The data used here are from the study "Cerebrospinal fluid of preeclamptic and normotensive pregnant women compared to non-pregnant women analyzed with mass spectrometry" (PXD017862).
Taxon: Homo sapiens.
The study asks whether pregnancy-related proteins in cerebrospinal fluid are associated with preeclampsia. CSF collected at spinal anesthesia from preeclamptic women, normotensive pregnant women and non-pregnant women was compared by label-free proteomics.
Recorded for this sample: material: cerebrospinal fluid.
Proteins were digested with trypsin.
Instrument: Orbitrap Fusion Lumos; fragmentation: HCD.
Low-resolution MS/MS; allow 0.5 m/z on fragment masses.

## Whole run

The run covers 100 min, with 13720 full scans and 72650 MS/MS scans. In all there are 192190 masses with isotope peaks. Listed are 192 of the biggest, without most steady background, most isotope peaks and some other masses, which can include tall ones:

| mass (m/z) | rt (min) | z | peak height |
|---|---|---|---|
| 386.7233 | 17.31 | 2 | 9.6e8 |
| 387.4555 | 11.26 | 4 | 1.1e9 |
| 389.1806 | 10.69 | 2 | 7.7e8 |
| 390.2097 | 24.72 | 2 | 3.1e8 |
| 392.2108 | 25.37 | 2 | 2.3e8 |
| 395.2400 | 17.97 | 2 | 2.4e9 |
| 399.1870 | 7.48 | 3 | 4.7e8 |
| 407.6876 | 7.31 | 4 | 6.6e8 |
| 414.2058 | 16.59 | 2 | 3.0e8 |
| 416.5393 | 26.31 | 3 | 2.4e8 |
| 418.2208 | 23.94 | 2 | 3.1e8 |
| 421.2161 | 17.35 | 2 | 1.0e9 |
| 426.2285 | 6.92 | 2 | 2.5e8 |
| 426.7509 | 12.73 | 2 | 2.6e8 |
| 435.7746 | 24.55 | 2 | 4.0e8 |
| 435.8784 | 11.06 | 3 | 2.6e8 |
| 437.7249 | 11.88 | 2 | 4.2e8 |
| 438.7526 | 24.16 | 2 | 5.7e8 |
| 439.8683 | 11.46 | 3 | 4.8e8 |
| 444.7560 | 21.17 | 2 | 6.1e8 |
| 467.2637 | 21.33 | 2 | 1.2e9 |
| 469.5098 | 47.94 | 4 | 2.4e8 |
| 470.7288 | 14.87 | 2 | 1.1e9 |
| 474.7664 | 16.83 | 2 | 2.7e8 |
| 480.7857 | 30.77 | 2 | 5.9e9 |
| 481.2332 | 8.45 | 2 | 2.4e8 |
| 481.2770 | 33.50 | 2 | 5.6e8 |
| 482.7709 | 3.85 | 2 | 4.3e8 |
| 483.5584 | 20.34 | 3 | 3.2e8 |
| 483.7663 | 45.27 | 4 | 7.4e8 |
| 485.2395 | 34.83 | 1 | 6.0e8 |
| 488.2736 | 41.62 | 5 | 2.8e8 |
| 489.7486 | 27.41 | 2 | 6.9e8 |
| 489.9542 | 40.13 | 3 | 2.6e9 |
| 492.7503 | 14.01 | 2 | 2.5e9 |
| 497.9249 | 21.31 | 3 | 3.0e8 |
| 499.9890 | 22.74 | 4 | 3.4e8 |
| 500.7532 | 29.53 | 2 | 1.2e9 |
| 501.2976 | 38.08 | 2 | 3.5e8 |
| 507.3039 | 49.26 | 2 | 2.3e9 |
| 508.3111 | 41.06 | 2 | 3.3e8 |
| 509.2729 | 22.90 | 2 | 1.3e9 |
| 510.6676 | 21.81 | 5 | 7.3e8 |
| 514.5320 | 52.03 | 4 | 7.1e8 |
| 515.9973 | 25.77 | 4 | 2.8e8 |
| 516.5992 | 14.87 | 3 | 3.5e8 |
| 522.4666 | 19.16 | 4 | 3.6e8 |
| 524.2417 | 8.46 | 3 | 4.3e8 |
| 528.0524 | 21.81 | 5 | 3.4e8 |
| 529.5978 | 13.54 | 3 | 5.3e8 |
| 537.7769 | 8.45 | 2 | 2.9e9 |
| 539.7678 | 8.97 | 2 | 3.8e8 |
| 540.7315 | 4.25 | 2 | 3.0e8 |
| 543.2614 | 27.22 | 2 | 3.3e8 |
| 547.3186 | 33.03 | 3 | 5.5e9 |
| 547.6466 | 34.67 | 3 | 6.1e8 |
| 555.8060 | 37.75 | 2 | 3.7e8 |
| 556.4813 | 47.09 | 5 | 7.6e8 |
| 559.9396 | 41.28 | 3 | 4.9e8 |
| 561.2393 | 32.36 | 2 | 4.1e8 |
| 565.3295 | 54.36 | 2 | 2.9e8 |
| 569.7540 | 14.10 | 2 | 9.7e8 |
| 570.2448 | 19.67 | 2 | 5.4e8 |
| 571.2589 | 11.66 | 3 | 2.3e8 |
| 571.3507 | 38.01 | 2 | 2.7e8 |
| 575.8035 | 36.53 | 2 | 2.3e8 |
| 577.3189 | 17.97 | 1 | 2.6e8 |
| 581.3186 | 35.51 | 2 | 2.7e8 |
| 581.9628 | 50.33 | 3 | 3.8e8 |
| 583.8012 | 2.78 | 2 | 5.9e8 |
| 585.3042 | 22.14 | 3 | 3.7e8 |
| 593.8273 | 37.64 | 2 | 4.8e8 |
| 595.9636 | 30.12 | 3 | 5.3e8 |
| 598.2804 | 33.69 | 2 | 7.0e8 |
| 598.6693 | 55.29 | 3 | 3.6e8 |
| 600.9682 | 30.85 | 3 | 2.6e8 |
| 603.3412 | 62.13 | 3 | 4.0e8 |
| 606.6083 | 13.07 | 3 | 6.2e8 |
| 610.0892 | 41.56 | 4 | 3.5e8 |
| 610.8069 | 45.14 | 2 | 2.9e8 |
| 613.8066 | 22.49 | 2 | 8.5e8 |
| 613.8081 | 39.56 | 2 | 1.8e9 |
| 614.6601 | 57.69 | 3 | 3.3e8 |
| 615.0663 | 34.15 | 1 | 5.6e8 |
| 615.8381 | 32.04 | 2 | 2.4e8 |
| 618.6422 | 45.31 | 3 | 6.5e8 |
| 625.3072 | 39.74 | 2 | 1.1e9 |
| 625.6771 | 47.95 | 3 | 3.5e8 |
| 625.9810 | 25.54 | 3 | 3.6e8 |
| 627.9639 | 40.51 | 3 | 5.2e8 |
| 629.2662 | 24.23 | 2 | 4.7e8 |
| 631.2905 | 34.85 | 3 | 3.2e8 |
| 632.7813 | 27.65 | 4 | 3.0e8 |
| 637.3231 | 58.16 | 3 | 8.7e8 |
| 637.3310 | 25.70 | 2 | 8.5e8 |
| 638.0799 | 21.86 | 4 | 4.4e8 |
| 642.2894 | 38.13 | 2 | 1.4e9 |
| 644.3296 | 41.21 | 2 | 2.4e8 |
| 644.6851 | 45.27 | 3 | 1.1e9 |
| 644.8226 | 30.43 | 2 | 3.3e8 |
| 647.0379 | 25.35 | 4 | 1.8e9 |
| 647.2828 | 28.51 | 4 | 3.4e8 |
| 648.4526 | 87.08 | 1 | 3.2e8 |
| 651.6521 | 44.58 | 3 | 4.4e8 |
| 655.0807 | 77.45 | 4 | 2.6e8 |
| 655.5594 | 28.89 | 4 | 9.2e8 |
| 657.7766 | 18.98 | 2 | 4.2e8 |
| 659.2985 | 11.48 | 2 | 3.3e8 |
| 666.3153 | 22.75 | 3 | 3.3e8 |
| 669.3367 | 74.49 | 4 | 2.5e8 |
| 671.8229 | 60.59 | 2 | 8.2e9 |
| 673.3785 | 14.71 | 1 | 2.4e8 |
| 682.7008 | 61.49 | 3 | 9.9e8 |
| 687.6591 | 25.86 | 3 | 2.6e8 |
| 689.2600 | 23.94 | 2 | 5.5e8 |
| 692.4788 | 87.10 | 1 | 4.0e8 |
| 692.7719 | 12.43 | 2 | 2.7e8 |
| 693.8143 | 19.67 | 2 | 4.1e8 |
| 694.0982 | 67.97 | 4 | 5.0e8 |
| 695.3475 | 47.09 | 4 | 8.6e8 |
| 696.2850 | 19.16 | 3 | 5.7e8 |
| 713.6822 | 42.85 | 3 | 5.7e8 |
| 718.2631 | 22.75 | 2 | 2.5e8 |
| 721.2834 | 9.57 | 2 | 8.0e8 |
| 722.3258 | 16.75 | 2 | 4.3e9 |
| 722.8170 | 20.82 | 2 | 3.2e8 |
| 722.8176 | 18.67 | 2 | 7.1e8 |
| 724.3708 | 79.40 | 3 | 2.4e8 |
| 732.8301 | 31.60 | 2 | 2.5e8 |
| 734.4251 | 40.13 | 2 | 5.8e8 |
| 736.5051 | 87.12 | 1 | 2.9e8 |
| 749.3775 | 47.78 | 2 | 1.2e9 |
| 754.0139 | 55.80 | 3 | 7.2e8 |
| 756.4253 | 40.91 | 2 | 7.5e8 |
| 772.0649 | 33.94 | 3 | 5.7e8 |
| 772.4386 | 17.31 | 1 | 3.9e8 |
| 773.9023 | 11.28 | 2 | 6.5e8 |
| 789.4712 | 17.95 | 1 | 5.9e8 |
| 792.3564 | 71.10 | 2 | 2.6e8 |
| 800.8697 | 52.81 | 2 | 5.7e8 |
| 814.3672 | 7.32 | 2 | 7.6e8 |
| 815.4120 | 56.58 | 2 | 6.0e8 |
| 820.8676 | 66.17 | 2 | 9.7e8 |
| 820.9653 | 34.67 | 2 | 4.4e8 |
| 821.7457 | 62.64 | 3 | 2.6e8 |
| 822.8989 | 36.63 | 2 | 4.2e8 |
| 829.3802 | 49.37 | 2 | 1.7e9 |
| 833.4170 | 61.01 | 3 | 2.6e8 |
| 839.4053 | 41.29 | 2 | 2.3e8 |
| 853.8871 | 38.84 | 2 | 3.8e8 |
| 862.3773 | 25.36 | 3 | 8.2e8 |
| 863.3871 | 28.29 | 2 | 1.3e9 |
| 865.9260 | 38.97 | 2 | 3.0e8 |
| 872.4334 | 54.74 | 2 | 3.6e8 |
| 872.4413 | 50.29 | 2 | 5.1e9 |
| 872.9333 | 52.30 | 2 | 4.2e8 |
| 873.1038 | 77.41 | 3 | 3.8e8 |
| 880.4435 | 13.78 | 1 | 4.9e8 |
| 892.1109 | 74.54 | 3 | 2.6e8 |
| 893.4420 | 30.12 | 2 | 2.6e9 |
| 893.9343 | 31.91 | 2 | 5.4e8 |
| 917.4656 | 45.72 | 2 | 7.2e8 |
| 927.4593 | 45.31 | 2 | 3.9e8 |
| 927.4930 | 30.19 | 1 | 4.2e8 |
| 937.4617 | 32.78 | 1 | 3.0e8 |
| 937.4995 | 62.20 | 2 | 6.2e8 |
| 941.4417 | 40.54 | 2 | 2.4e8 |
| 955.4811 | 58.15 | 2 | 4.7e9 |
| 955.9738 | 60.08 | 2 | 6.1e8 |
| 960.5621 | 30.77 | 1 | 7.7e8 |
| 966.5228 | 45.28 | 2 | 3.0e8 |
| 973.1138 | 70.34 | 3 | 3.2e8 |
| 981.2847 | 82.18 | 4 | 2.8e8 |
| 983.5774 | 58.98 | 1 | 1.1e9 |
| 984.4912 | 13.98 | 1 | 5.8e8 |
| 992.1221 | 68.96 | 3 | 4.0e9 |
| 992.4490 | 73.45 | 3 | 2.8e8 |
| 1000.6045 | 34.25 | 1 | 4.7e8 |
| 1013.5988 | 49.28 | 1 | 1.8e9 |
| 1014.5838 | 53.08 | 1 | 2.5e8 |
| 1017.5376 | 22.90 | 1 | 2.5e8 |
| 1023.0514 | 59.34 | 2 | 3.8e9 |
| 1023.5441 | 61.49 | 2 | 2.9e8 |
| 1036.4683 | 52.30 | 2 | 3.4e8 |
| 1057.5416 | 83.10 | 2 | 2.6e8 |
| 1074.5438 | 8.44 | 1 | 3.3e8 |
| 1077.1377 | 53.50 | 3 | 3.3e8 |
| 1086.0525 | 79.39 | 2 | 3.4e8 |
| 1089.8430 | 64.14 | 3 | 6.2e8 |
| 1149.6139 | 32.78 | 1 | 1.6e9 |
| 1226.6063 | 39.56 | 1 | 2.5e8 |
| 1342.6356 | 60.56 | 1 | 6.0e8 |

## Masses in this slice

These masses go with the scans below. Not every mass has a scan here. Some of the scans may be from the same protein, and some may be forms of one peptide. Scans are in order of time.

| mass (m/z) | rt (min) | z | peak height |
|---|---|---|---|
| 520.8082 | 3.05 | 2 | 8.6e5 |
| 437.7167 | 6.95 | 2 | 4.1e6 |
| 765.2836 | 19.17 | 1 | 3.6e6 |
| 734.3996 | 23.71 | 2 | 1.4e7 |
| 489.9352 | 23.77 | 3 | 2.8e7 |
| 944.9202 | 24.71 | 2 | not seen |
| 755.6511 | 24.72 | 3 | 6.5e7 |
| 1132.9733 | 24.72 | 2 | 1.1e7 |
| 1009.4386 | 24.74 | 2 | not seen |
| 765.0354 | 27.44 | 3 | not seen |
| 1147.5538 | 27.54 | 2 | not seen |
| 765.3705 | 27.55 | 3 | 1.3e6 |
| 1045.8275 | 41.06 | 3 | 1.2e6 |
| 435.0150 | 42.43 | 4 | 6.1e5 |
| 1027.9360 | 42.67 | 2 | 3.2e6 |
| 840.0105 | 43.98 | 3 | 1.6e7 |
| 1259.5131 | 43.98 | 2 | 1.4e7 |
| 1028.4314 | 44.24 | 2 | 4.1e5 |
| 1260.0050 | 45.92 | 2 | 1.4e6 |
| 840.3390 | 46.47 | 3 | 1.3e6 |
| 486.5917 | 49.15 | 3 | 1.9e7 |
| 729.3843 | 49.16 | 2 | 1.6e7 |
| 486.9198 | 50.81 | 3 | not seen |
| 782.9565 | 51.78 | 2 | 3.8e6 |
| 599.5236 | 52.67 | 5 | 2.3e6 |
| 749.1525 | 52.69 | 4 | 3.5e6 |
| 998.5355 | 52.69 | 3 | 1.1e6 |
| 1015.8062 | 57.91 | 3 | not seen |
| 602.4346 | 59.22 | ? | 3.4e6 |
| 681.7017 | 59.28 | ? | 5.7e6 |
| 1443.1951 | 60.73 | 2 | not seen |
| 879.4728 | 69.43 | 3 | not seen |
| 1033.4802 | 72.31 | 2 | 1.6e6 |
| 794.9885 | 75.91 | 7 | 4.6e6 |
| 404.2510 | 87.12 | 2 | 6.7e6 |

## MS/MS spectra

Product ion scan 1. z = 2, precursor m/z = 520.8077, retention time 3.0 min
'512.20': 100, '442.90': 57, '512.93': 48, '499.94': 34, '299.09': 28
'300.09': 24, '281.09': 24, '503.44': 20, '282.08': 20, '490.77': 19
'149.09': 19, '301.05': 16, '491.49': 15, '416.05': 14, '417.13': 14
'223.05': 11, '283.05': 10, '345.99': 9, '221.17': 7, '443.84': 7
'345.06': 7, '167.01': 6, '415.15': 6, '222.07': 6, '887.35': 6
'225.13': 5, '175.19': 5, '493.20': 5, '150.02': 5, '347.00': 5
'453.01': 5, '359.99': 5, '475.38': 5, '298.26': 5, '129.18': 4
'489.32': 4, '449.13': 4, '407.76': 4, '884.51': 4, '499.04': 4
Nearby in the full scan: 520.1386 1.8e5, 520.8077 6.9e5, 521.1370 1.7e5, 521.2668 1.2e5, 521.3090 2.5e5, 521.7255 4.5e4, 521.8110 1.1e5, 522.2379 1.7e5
What each peak is: 175.19 -> y1 +R | 884.51 -> y8 | 442.90 -> y8(2+) | 129.18 -> a1 | 512.20 -> precursor-H2O(2+)
Call: RSGARLQPR, 85%
From: Isoform 4 of Partitioning defective 3 homolog B (PARD3B, Q8TEW8-4)

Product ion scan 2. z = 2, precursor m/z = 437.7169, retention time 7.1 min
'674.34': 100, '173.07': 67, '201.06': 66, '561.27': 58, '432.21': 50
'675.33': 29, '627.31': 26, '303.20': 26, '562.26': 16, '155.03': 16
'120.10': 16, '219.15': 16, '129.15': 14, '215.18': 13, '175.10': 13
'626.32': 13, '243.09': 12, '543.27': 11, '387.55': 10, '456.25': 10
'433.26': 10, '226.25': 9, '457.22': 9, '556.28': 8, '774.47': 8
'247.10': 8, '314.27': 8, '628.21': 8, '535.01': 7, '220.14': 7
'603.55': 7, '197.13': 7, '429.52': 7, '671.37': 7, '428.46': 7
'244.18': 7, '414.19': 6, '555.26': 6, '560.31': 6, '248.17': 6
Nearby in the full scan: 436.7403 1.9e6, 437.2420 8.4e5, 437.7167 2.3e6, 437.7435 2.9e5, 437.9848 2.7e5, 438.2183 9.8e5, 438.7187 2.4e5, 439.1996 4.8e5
What each peak is: 175.10 -> y1 +R | 303.20 -> y3 +GA | 432.21 -> y4 +E | 561.27 -> y5 +Q[Deamidated] | 674.34 -> y6 +L | 201.06 -> b2 +AE | 314.27 -> b3 +L | 414.19 -> y4-H2O | 543.27 -> y5-H2O | 555.26 -> b5-NH3 | 173.07 -> a2 | 433.26 -> y4+i | 562.26 -> y5+i | 675.33 -> y6+i
Call: AELQ[Deamidated]EGAR, 90%
From: Apolipoprotein A-I (APOA1, P02647)

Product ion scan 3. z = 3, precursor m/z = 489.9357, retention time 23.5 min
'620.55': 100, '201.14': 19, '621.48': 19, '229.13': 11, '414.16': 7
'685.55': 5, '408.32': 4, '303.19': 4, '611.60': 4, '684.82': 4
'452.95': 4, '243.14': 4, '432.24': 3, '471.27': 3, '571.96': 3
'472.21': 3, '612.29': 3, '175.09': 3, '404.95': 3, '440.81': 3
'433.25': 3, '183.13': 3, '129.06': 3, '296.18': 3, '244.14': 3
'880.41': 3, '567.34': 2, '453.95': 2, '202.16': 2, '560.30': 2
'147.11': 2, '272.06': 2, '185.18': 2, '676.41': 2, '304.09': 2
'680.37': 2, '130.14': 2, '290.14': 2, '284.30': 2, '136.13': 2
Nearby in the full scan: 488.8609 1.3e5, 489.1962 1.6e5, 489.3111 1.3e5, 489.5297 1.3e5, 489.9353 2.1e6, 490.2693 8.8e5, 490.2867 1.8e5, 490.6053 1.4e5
Compared with scan 2, the neutral mass is about 593.37 Da heavier. Shared peaks include scan 2's y1, y3 and y4.
What each peak is: 175.09 -> y1 +R | 303.19 -> y3 +GA | 432.24 -> y4 +E | 560.30 -> y5 +Q | 571.96 -> y10(2+) | 620.55 -> y11(2+) +P | 684.82 -> y12(2+) +E | 229.13 -> b2 +VE | 201.14 -> a2
Call: VEPLRAELQEGAR, 99%
From: Apolipoprotein A-I (APOA1, P02647)

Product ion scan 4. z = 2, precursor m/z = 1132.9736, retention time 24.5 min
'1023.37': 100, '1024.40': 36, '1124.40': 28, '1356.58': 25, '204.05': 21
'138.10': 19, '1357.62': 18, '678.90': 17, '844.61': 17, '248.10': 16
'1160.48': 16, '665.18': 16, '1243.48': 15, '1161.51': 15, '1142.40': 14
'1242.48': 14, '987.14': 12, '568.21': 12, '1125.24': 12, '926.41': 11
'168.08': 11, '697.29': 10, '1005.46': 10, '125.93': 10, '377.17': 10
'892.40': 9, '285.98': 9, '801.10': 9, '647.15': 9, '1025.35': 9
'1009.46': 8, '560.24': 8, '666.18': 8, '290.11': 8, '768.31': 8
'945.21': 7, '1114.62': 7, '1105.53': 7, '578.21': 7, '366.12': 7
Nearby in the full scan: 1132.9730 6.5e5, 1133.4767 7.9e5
What each peak is: 568.21 -> y4 | 697.29 -> y5 +E | 768.31 -> y6 +A | 926.41 -> y8 +GT | 1023.37 -> y9 +P | 1160.48 -> y10 +H | 1356.58 -> y12 +PV | 678.90 -> y12(2+) | 801.10 -> y14(2+) +PF | 844.61 -> y15(2+) +S | 945.21 -> y17(2+) +SN | 377.17 -> b3 +SC[Carbamidomethyl]E | 578.21 -> b5 +SN | 665.18 -> b6 +S | 1105.53 -> b10 | 1242.48 -> b11 +H | 1005.46 -> y9-H2O | 1142.40 -> y10-H2O | 560.24 -> b5-H2O | 647.15 -> b6-H2O | 248.10 -> b2 or y2 | 892.40 -> b8-NH3 or y16-H2O(2+) | 1009.46 -> y18(2+) or b18(2+) | 666.18 -> b6+i | 1024.40 -> y9+i | 1357.62 -> y12+i
Call: SC[Carbamidomethyl]ESNSPFPVHPGTAEC[Carbamidomethyl]C[Carbamidomethyl]TK, 99%
From: Vitamin D-binding protein (GC, P02774)

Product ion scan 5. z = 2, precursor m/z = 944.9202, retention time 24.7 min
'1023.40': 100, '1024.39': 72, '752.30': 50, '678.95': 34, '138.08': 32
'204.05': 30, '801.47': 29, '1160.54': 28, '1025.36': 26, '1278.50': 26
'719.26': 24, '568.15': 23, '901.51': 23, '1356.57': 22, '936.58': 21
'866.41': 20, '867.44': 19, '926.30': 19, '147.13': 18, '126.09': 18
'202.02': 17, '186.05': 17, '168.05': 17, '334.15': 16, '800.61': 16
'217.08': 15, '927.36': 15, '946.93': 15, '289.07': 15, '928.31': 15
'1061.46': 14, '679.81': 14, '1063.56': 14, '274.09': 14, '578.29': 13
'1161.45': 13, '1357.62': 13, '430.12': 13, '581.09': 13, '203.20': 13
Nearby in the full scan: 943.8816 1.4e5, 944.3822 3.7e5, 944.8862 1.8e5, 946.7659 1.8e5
Compared with scan 4, this peptide measures about 376.11 Da lighter. Recurring here: scan 4's y4, y8, y9, y10, y12 and y12(2+). Moved by the same mass: that scan's b5 to 202.02 (b2 here), b6 to 289.07 (b3 here), b11 to 866.41 (b8 here).
What each peak is: 147.13 -> y1 +K | 568.15 -> y4 +C[Carbamidomethyl]C[Carbamidomethyl]T | 926.30 -> y8 | 1023.40 -> y9 +P | 1160.54 -> y10 +H | 1356.57 -> y12 +PV | 678.95 -> y12(2+) | 752.30 -> y13(2+) +F | 901.51 -> y16(2+) +NSP | 202.02 -> b2 +SN | 289.07 -> b3 +S | 866.41 -> b8 | 1024.39 -> y9+i | 1161.45 -> y10+i | 1357.62 -> y12+i
Call: SNSPFPVHPGTAEC[Carbamidomethyl]C[Carbamidomethyl]TK, 99%
From: Vitamin D-binding protein (GC, P02774)

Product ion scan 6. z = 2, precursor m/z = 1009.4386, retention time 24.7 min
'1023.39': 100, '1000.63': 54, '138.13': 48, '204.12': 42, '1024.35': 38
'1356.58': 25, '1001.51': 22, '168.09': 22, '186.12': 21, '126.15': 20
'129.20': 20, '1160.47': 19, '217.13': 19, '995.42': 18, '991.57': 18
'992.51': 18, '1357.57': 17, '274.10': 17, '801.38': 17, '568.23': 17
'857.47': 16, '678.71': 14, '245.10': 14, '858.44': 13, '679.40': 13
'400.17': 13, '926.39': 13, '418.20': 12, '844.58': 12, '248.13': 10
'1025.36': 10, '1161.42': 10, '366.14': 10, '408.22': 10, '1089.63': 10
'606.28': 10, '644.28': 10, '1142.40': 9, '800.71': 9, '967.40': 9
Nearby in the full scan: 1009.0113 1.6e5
Against scan 5, this peptide measures about 129.04 Da heavier. Recurring here: scan 5's y4, y8, y9, y10, y12 and y12(2+). Shifted by that mass: scan 5's b3 to 418.20 (b4 here), b8 to 995.42 (b9 here).
What each peak is: 248.13 -> y2 +TK | 408.22 -> y3 +C[Carbamidomethyl] | 568.23 -> y4 +C[Carbamidomethyl] | 926.39 -> y8 | 1023.39 -> y9 +P | 1160.47 -> y10 +H | 1356.58 -> y12 +PV | 678.71 -> y12(2+) | 844.58 -> y15(2+) +SPF | 217.13 -> b2 +ES | 418.20 -> b4 +NS | 995.42 -> b9 | 1142.40 -> y10-H2O | 400.17 -> b4-H2O | 644.28 -> b6-H2O | 1000.63 -> precursor-H2O(2+) | 1024.35 -> y9+i | 1161.42 -> y10+i | 1357.57 -> y12+i
Call: ESNSPFPVHPGTAEC[Carbamidomethyl]C[Carbamidomethyl]TK, 99%
From: Vitamin D-binding protein (GC, P02774)

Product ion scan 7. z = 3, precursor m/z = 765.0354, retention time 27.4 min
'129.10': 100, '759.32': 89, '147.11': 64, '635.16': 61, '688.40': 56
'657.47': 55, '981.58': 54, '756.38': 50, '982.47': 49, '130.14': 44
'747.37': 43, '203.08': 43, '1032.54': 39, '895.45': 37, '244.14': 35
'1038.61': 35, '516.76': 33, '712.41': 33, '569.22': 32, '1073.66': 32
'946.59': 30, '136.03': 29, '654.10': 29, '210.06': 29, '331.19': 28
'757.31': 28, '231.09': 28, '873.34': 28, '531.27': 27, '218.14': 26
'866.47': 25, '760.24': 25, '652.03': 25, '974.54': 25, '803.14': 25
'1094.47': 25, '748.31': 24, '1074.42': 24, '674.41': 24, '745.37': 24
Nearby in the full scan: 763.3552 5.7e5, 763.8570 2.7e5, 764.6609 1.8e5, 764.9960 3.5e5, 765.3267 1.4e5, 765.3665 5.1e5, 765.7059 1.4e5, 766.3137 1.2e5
What each peak is: 147.11 -> y1 +K | 895.45 -> y8 | 1032.54 -> y9 +H | 516.76 -> y9(2+) | 946.59 -> y17(2+) | 674.41 -> y18(3+) +K | 712.41 -> y19(3+) +D | 531.27 -> b5 | 873.34 -> b8 +QDV | 129.10 -> y1-H2O | 756.38 -> b7-H2O | 866.47 -> b16-H2O(2+) | 759.32 -> precursor-H2O(3+) | 136.03 -> Imm-Y
Call: GTDKEQDVDVSSHSYTINGLK, 90%
From: Neogenin (NEO1, Q92859)

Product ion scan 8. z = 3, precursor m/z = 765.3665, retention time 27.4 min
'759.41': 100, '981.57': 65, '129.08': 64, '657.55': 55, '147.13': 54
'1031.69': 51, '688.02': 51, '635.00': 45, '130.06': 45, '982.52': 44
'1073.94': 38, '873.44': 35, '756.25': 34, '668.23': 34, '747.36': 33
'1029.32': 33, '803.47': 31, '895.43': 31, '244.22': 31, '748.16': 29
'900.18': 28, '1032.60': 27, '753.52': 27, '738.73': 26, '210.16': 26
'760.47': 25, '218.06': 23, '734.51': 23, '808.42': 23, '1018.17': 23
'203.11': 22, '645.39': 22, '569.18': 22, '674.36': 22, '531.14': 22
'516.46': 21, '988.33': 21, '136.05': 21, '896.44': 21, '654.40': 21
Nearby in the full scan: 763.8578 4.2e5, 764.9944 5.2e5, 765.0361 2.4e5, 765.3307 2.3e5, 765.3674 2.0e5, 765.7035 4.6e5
What each peak is: 147.13 -> y1 +K | 645.39 -> y6 | 808.42 -> y7 +Y | 895.43 -> y8 +S | 674.36 -> y18(3+) | 531.14 -> b5 | 873.44 -> b8 +QDV | 988.33 -> b9 +D | 1073.94 -> b20(2+) | 129.08 -> y1-H2O | 756.25 -> b7-H2O | 734.51 -> b14-H2O(2+) | 759.41 -> precursor-H2O(3+) | 136.05 -> Imm-Y | 896.44 -> y8+i
Call: GTDKEQDVDVSSHSYTINGLK selected as M+1, 90%
From: Neogenin (NEO1, Q92859)

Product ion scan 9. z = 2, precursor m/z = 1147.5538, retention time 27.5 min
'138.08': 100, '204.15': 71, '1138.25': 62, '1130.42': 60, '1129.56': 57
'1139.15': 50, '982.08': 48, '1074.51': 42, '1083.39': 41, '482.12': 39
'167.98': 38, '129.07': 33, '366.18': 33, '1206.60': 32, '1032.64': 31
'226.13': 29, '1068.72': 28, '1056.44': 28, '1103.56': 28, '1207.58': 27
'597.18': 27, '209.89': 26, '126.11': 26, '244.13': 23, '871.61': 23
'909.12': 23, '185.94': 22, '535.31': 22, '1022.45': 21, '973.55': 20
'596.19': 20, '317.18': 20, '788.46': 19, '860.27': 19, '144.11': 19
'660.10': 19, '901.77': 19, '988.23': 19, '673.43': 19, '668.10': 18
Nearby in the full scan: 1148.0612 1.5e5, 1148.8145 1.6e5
What each peak is: 317.18 -> y3 +GLK | 1032.64 -> y9 | 1206.60 -> y11 +SS | 988.23 -> b9 | 129.07 -> y1-H2O | 1138.25 -> precursor-H2O(2+) | 1207.58 -> y11+i
Call: GTDKEQDVDVSSHSYTINGLK selected as M+1, 45%
From: Neogenin (NEO1, Q92859), if the peptide is right

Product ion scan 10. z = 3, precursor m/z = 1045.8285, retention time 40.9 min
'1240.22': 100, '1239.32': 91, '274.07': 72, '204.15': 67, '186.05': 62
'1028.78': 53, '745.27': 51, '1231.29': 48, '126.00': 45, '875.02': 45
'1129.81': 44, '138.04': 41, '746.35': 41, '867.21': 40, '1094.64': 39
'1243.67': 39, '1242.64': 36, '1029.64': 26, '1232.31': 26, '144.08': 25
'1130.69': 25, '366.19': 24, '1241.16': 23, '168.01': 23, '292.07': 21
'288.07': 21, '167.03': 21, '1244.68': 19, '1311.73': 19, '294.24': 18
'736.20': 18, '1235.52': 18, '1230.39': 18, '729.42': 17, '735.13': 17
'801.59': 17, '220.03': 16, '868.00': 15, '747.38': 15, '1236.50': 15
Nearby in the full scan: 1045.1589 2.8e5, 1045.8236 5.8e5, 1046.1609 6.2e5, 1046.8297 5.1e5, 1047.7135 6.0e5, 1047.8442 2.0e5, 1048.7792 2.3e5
What each peak is: no assignments
Call: no peptide assigned

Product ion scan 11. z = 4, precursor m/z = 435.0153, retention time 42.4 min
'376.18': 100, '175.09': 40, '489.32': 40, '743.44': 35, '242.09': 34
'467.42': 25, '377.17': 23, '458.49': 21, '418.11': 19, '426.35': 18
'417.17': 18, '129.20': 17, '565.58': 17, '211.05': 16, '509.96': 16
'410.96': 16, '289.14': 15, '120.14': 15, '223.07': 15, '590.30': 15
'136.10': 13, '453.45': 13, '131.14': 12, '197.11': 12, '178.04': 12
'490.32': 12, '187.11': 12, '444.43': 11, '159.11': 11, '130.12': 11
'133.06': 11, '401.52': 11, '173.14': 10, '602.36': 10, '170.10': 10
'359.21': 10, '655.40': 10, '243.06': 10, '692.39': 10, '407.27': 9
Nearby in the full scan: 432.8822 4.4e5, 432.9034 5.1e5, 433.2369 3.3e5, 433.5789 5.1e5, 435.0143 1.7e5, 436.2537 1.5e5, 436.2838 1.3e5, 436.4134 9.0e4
What each peak is: 175.09 -> y1 +R | 289.14 -> y2 +N | 376.18 -> y3 +S | 489.32 -> y4 +L | 590.30 -> y5 +T | 692.39 -> y12(2+) | 242.09 -> b2 +LQ | 410.96 -> b7(2+) | 467.42 -> b8(2+) +L | 602.36 -> b5-H2O | 377.17 -> y3+i | 490.32 -> y4+i
Call: LQLKHLSLLTTLSNR, 99%
From: Vitamin D-binding protein (GC, P02774)

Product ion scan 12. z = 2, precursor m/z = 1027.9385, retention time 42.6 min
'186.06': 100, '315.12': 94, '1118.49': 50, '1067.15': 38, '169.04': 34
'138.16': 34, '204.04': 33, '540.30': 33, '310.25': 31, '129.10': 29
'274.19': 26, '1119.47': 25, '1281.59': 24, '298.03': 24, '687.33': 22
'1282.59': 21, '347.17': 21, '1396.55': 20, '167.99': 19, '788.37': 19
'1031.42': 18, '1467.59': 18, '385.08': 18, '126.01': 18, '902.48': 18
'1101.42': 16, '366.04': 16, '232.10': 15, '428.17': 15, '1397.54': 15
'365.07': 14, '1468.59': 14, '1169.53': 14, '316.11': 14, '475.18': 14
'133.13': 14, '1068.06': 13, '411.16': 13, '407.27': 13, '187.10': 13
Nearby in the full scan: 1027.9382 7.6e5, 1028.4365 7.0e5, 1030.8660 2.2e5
What each peak is: 310.25 -> y2 +YK | 540.30 -> y4 +TE | 687.33 -> y5 +F | 788.37 -> y6 +T | 902.48 -> y7 +N | 1031.42 -> y8 +E | 1118.49 -> y9 +S | 1281.59 -> y10 +Y | 1396.55 -> y11 +D | 1467.59 -> y12 +A | 186.06 -> b2 +GQ | 315.12 -> b3 +E | 428.17 -> b4 +L | 129.10 -> y1-H2O | 1101.42 -> y9-NH3 | 167.99 -> b2-H2O | 169.04 -> b2-NH3 | 298.03 -> b3-NH3 | 411.16 -> b4-NH3 | 1119.47 -> y9+i | 1282.59 -> y10+i | 1397.54 -> y11+i | 1468.59 -> y12+i
Call: GQELC[Carbamidomethyl]ADYSENTFTEYK, 99%
From: Vitamin D-binding protein (GC, P02774)

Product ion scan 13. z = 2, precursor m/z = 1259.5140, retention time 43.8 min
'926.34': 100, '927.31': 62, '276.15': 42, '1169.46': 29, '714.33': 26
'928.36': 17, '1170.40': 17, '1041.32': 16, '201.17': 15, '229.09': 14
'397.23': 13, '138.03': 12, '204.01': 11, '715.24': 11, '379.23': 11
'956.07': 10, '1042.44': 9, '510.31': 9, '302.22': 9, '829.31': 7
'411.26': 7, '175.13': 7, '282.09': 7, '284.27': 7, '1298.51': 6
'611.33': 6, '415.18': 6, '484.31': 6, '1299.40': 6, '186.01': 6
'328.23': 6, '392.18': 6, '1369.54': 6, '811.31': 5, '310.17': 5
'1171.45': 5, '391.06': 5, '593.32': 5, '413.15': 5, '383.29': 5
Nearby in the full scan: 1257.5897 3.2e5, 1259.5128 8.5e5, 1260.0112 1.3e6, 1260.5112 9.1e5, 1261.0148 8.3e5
What each peak is: 175.13 -> y1 +R | 276.15 -> y2 +T | 391.06 -> y3 +D | 714.33 -> y5 +C[Carbamidomethyl]Y | 829.31 -> y6 +D | 926.34 -> y7 +P | 1041.32 -> y8 +D | 1169.46 -> y10 +GA | 1298.51 -> y11 +E | 1369.54 -> y12 +A | 229.09 -> b2 +EV | 328.23 -> b3 +V | 415.18 -> b4 +S | 310.17 -> b3-H2O | 397.23 -> b4-H2O | 510.31 -> b5-H2O | 611.33 -> b6-H2O | 201.17 -> a2 | 715.24 -> y5+i | 927.31 -> y7+i | 1042.44 -> y8+i | 1170.40 -> y10+i | 1299.40 -> y11+i
Call: EVVSLTEAC[Carbamidomethyl]C[Carbamidomethyl]AEGADPDC[Carbamidomethyl]YDTR, 99%
From: Vitamin D-binding protein (GC, P02774)

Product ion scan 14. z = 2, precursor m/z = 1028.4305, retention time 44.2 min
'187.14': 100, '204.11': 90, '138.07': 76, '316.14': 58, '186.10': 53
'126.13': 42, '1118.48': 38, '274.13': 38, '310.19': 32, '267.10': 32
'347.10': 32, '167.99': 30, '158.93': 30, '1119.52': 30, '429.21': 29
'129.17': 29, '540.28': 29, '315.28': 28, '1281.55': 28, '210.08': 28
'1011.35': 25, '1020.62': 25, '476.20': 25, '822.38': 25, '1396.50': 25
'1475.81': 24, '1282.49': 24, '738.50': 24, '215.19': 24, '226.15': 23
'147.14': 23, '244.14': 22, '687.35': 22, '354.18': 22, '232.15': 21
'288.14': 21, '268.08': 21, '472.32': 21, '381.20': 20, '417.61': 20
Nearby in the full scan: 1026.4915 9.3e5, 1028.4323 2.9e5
Against scan 12, this peptide measures about 0.98 Da heavier. The peaks in common include that scan's y2, y4, y5, y9, y10 and y11.
What each peak is: 147.14 -> y1 +K | 310.19 -> y2 +Y | 540.28 -> y4 +TE | 687.35 -> y5 +F | 1118.48 -> y9 | 1281.55 -> y10 +Y | 1396.50 -> y11 +D | 187.14 -> b2 +GQ[Deamidated] | 316.14 -> b3 +E | 429.21 -> b4 +L | 129.17 -> y1-H2O | 288.14 -> a3 | 1119.52 -> y9+i | 1282.49 -> y10+i
Call: GQ[Deamidated]ELC[Carbamidomethyl]ADYSENTFTEYK, 95%
From: Vitamin D-binding protein (GC, P02774)

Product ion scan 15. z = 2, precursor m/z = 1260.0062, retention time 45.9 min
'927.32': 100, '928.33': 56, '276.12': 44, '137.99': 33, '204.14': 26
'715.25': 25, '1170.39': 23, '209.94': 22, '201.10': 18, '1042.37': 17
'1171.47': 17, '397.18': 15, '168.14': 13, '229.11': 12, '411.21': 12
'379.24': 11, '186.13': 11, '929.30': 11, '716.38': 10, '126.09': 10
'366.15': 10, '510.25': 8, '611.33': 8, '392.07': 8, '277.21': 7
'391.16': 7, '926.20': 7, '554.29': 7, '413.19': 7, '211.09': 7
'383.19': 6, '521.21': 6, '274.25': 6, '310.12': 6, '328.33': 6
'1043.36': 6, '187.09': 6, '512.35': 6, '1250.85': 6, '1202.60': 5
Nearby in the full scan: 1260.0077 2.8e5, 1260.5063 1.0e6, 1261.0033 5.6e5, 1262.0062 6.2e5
What each peak is: no assignments
Call: no confident match

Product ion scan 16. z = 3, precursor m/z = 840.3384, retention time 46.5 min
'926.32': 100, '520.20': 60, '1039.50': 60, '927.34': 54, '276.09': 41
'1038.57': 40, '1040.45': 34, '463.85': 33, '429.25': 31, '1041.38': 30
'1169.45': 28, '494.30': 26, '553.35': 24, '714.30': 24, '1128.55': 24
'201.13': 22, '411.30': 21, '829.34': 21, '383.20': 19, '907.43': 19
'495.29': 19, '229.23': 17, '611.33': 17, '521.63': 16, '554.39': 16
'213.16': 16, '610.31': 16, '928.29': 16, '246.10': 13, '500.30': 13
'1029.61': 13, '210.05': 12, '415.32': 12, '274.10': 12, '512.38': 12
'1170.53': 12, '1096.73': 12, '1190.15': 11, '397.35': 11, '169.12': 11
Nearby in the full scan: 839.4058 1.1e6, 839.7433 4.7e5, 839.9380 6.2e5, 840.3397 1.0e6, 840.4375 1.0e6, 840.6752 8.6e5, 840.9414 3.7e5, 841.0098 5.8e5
What each peak is: no assignments
Call: none found

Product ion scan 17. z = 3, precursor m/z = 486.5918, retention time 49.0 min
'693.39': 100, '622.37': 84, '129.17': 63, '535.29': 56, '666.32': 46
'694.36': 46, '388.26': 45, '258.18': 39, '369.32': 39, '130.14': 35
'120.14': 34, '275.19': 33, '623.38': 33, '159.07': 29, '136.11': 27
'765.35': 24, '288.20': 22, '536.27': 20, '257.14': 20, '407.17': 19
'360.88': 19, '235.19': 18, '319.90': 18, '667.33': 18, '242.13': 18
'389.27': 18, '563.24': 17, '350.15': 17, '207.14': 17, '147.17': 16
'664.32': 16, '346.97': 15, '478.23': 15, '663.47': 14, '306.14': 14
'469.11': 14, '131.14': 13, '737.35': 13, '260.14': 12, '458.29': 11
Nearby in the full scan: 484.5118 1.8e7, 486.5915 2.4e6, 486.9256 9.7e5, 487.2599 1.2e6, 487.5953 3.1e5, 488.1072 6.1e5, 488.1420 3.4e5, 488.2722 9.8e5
What each peak is: 147.17 -> y1 +K | 275.19 -> y2 +Q | 388.26 -> y3 +L | 535.29 -> y4 +F | 622.37 -> y5 +S | 693.39 -> y6 +A | 664.32 -> y11(2+) | 260.14 -> b2 +MK | 666.32 -> b5 +YWG | 765.35 -> b6 +V | 129.17 -> y1-H2O | 257.14 -> y2-H2O | 258.18 -> y2-NH3 | 242.13 -> b2-H2O | 120.14 -> Imm-F | 136.11 -> Imm-Y | 159.07 -> Imm-W | 536.27 -> y4+i | 623.38 -> y5+i | 667.33 -> b5+i | 694.36 -> y6+i
Call: MKYWGVASFLQK, 99%
From: Retinol-binding protein 4 (RBP4, P02753)

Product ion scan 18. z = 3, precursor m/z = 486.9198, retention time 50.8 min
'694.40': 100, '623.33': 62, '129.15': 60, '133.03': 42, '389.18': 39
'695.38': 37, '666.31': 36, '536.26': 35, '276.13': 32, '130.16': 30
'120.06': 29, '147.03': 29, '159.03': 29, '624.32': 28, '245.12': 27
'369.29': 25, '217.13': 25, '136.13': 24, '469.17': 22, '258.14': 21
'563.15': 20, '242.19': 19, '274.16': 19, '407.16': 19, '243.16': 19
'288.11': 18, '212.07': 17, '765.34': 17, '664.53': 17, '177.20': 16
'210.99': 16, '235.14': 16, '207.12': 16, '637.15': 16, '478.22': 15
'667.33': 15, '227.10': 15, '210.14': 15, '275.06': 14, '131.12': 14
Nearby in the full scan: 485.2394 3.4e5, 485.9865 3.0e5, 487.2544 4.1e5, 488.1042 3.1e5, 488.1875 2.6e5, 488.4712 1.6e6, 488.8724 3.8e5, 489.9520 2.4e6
Compared with scan 17, the neutral mass is about 0.98 Da heavier. The peaks in common include that scan's b5, b6, y1 and y11(2+).
What each peak is: 147.03 -> y1 +K | 276.13 -> y2 +Q[Deamidated] | 389.18 -> y3 +L | 536.26 -> y4 +F | 623.33 -> y5 +S | 694.40 -> y6 +A | 664.53 -> y11(2+) | 212.07 -> b3(2+) +MKY | 666.31 -> b5 +WG | 765.34 -> b6 +V | 129.15 -> y1-H2O | 258.14 -> y2-H2O | 242.19 -> b2-H2O | 120.06 -> Imm-F | 136.13 -> Imm-Y | 159.03 -> Imm-W | 624.32 -> y5+i | 667.33 -> b5+i | 695.38 -> y6+i
Call: MKYWGVASFLQ[Deamidated]K, 98%
From: Retinol-binding protein 4 (RBP4, P02753)

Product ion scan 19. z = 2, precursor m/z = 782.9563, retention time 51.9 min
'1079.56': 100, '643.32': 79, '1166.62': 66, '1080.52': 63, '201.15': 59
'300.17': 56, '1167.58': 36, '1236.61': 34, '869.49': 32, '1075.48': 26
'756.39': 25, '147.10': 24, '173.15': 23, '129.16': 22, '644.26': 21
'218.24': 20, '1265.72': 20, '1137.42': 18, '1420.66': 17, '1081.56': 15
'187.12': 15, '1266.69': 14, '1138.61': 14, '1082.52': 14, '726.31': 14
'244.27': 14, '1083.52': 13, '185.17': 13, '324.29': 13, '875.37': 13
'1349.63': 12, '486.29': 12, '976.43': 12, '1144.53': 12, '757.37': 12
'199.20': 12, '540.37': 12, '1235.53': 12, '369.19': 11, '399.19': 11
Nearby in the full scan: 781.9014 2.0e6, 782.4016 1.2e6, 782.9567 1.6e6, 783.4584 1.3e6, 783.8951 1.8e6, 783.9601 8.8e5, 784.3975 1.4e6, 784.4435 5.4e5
What each peak is: 643.32 -> y5 | 756.39 -> y6 +I | 869.49 -> y7 +L | 1079.56 -> y9 +PI | 540.37 -> y9(2+) | 1166.62 -> y10 +S | 1265.72 -> y11 +V | 201.15 -> b2 +SI | 300.17 -> b3 +V | 486.29 -> b5 +VS | 173.15 -> a2 | 399.19 -> b4 or y3-H2O | 644.26 -> y5+i | 757.37 -> y6+i | 1080.52 -> y9+i | 1167.58 -> y10+i | 1266.69 -> y11+i
Call: SIVVSPILIPENQR, 99%
From: Cadherin-13 (CDH13, P55290)

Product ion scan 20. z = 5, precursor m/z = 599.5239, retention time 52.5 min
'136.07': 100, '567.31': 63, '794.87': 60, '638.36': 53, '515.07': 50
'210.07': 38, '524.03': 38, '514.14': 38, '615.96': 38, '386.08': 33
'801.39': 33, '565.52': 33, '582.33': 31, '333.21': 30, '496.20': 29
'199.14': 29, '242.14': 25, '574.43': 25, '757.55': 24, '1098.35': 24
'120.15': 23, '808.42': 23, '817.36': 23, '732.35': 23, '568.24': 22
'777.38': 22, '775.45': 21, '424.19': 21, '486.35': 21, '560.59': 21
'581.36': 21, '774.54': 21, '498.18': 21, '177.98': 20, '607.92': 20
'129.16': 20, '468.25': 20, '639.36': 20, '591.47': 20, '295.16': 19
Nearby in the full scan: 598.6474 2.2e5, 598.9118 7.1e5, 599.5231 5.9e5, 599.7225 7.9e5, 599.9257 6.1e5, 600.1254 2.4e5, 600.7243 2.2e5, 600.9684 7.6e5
What each peak is: 333.21 -> y3 +GEK | 496.20 -> y4 +Y | 567.31 -> y5 +A | 638.36 -> y6 +A | 801.39 -> y7 +Y | 817.36 -> y14(2+) | 242.14 -> b2 +LQ | 524.03 -> b9(2+) | 574.43 -> b10(2+) +T | 129.16 -> y1-H2O | 136.07 -> Imm-Y | 568.24 -> y5+i | 639.36 -> y6+i
Call: LQLKHLSLLTTLSNRVC[Carbamidomethyl]SQYAAYGEK, 90%
From: Vitamin D-binding protein (GC, P02774)

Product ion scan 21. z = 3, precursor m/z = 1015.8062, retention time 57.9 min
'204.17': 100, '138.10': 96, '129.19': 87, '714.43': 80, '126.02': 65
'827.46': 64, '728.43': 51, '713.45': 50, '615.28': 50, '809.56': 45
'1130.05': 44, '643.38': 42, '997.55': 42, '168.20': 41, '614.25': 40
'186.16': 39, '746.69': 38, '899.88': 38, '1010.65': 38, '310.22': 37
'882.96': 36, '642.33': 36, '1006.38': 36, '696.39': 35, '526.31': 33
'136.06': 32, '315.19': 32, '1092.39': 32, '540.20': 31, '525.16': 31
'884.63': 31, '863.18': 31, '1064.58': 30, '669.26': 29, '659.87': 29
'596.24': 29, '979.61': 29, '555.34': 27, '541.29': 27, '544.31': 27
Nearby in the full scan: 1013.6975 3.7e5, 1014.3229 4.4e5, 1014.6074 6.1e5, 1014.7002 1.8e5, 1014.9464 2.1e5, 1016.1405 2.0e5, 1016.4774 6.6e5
What each peak is: 310.22 -> y2 +YK | 540.20 -> y4 +TE | 186.16 -> b3(2+) +KEL | 882.96 -> b16(2+) | 129.19 -> y1-H2O | 669.26 -> y5-H2O | 544.31 -> b10-H2O(2+) | 136.06 -> Imm-Y
Call: KELSSFIDKGQELCADYSENTFTEYK, 60%
From: Vitamin D-binding protein (GC, P02774), if the peptide is right

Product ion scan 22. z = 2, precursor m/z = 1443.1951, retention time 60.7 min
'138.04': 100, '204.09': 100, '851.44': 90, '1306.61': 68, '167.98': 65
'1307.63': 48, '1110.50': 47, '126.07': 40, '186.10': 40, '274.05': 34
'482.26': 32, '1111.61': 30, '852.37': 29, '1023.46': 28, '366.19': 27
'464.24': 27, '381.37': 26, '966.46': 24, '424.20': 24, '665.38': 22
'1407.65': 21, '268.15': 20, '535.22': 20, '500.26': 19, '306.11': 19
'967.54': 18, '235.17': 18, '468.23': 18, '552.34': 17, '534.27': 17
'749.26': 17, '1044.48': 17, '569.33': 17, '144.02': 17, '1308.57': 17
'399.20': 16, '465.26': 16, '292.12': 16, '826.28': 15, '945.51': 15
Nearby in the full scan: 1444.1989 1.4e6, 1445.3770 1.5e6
What each peak is: 424.20 -> y3 +NYK | 552.34 -> y4 +Q | 665.38 -> y5 +I | 851.44 -> y7 +GE | 966.46 -> y8 +N[Deamidated] | 1023.46 -> y9 +G | 1110.50 -> y10 +S | 1306.61 -> y12 +PV | 1407.65 -> y13 +T | 235.17 -> b2 +AY | 306.11 -> b3 +A | 464.24 -> b5 +AS | 749.26 -> b8 +PTS | 292.12 -> y2-H2O | 534.27 -> y4-H2O | 535.22 -> y4-NH3 | 945.51 -> b10-H2O | 1044.48 -> b11-H2O | 852.37 -> y7+i | 967.54 -> y8+i | 1111.61 -> y10+i | 1307.63 -> y12+i
Call: AYAASPTSITVTWETPVSGN[Deamidated]GEIQNYK, 95%
From: Neogenin (NEO1, Q92859)

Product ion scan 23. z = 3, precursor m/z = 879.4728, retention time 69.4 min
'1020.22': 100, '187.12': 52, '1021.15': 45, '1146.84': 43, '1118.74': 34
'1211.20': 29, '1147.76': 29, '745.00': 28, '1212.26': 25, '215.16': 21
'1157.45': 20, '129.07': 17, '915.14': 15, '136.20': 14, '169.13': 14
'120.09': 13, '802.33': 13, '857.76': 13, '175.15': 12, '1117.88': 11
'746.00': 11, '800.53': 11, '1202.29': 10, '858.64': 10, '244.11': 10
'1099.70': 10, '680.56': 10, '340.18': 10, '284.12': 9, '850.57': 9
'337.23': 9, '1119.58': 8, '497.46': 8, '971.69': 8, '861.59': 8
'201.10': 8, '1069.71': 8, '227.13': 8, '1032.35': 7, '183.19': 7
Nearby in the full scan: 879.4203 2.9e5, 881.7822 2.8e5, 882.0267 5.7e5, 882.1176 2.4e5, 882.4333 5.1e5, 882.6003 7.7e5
What each peak is: 175.15 -> y1 +R | 1032.35 -> y8 | 850.57 -> y14(2+) | 915.14 -> y15(2+) +E | 971.69 -> y16(2+) +L | 1020.22 -> y17(2+) +P | 680.56 -> y17(3+) | 1069.71 -> y18(2+) +V | 1117.88 -> y19(2+) +P | 1146.84 -> y20(2+) +G | 1211.20 -> y21(2+) +E | 215.16 -> b2 +TL | 201.10 -> b4(2+) +EG | 1157.45 -> b21(2+) | 1202.29 -> y21-H2O(2+) | 187.12 -> a2 | 802.33 -> y6 or b15(2+) | 120.09 -> Imm-F
Call: TLEGPVPLEVIVIDQN[Deamidated]DNRPIFR selected as M+1, 70%; alternatively TLEGPVPLEVIVIDQ[Deamidated]NDNRPIFR selected as M+1, 15%
From: Cadherin-13 (CDH13, P55290)

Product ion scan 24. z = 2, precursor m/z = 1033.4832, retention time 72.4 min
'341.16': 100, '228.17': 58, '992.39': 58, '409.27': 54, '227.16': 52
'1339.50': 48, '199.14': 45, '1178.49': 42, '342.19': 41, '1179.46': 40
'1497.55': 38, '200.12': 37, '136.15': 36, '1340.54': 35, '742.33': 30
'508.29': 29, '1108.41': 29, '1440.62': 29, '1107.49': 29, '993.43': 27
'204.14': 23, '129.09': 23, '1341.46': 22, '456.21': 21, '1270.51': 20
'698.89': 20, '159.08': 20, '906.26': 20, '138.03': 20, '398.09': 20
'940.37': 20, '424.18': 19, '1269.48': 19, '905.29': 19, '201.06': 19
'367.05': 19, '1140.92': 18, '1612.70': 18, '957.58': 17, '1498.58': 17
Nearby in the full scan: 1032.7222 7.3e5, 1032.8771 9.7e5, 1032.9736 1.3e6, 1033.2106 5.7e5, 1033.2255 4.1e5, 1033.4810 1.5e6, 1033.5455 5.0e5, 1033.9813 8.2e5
What each peak is: no assignments
Call: unassigned

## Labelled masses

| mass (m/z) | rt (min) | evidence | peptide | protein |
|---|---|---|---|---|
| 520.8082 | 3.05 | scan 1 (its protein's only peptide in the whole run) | RSGARLQPR | PARD3B (rests on one peptide) |
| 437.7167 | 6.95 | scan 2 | AELQ[Deamidated]EGAR | APOA1 |
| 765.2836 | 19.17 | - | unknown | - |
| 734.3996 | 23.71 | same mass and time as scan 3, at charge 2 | VEPLRAELQEGAR | APOA1 |
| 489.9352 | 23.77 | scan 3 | VEPLRAELQEGAR | APOA1 |
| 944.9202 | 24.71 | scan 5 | SNSPFPVHPGTAEC[Carbamidomethyl]C[Carbamidomethyl]TK | GC |
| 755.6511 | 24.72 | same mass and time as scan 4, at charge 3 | SC[Carbamidomethyl]ESNSPFPVHPGTAEC[Carbamidomethyl]C[Carbamidomethyl]TK | GC |
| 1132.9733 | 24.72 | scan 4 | SC[Carbamidomethyl]ESNSPFPVHPGTAEC[Carbamidomethyl]C[Carbamidomethyl]TK | GC |
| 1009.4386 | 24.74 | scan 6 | ESNSPFPVHPGTAEC[Carbamidomethyl]C[Carbamidomethyl]TK | GC |
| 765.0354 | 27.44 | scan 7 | GTDKEQDVDVSSHSYTINGLK | NEO1 |
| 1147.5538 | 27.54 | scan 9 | GTDKEQDVDVSSHSYTINGLK selected as M+1 (only a guess) | NEO1, if the peptide is right |
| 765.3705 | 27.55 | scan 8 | GTDKEQDVDVSSHSYTINGLK selected as M+1 | NEO1 |
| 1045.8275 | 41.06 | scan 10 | unknown | - |
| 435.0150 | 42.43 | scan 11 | LQLKHLSLLTTLSNR | GC |
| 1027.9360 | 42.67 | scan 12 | GQELC[Carbamidomethyl]ADYSENTFTEYK | GC |
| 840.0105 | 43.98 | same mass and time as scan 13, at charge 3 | EVVSLTEAC[Carbamidomethyl]C[Carbamidomethyl]AEGADPDC[Carbamidomethyl]YDTR | GC |
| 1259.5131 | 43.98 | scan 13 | EVVSLTEAC[Carbamidomethyl]C[Carbamidomethyl]AEGADPDC[Carbamidomethyl]YDTR | GC |
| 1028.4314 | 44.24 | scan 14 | GQ[Deamidated]ELC[Carbamidomethyl]ADYSENTFTEYK | GC |
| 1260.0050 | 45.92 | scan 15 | unknown | - |
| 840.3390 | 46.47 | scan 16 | unknown | - |
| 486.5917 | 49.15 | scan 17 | MKYWGVASFLQK | RBP4 |
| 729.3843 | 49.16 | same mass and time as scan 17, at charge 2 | MKYWGVASFLQK | RBP4 |
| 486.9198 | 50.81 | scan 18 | MKYWGVASFLQ[Deamidated]K | RBP4 |
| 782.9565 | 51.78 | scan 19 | SIVVSPILIPENQR | CDH13 |
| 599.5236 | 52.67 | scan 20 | LQLKHLSLLTTLSNRVC[Carbamidomethyl]SQYAAYGEK | GC |
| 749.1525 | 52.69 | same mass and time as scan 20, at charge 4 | LQLKHLSLLTTLSNRVC[Carbamidomethyl]SQYAAYGEK | GC |
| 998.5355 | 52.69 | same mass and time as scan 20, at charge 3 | LQLKHLSLLTTLSNRVC[Carbamidomethyl]SQYAAYGEK | GC |
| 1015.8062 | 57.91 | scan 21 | KELSSFIDKGQELCADYSENTFTEYK (uncertain) | GC, if the peptide is right |
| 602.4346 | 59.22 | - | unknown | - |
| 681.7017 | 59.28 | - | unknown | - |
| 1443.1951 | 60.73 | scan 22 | AYAASPTSITVTWETPVSGN[Deamidated]GEIQNYK | NEO1 |
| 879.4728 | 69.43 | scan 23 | TLEGPVPLEVIVIDQN[Deamidated]DNRPIFR selected as M+1 (uncertain) | CDH13 |
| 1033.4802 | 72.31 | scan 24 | unknown | - |
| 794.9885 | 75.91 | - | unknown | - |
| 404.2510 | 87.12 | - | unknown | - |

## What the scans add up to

- Scans 2 and 3: 2 peptides of Apolipoprotein A-I (APOA1, P02647). These scans cover residues 143-155 of its 267 residues.
- Scans 4, 5, 6, 11, 12, 13, 14 and 20: 7 peptides of Vitamin D-binding protein (GC, P02774). These scans cover residues 66-87, 95-114, 204-229 and 403-419 of its 474 residues. Scan 21 may belong here too.
- Scans 7, 8 and 22: 2 peptides of Neogenin (NEO1, Q92859). These scans cover residues 547-573 and 580-600 of its 1461 residues. Scan 9 may belong here too.
- Scans 19 and 23: 2 peptides of Cadherin-13 (CDH13, P55290). These scans cover residues 139-152 and 224-246 of its 713 residues.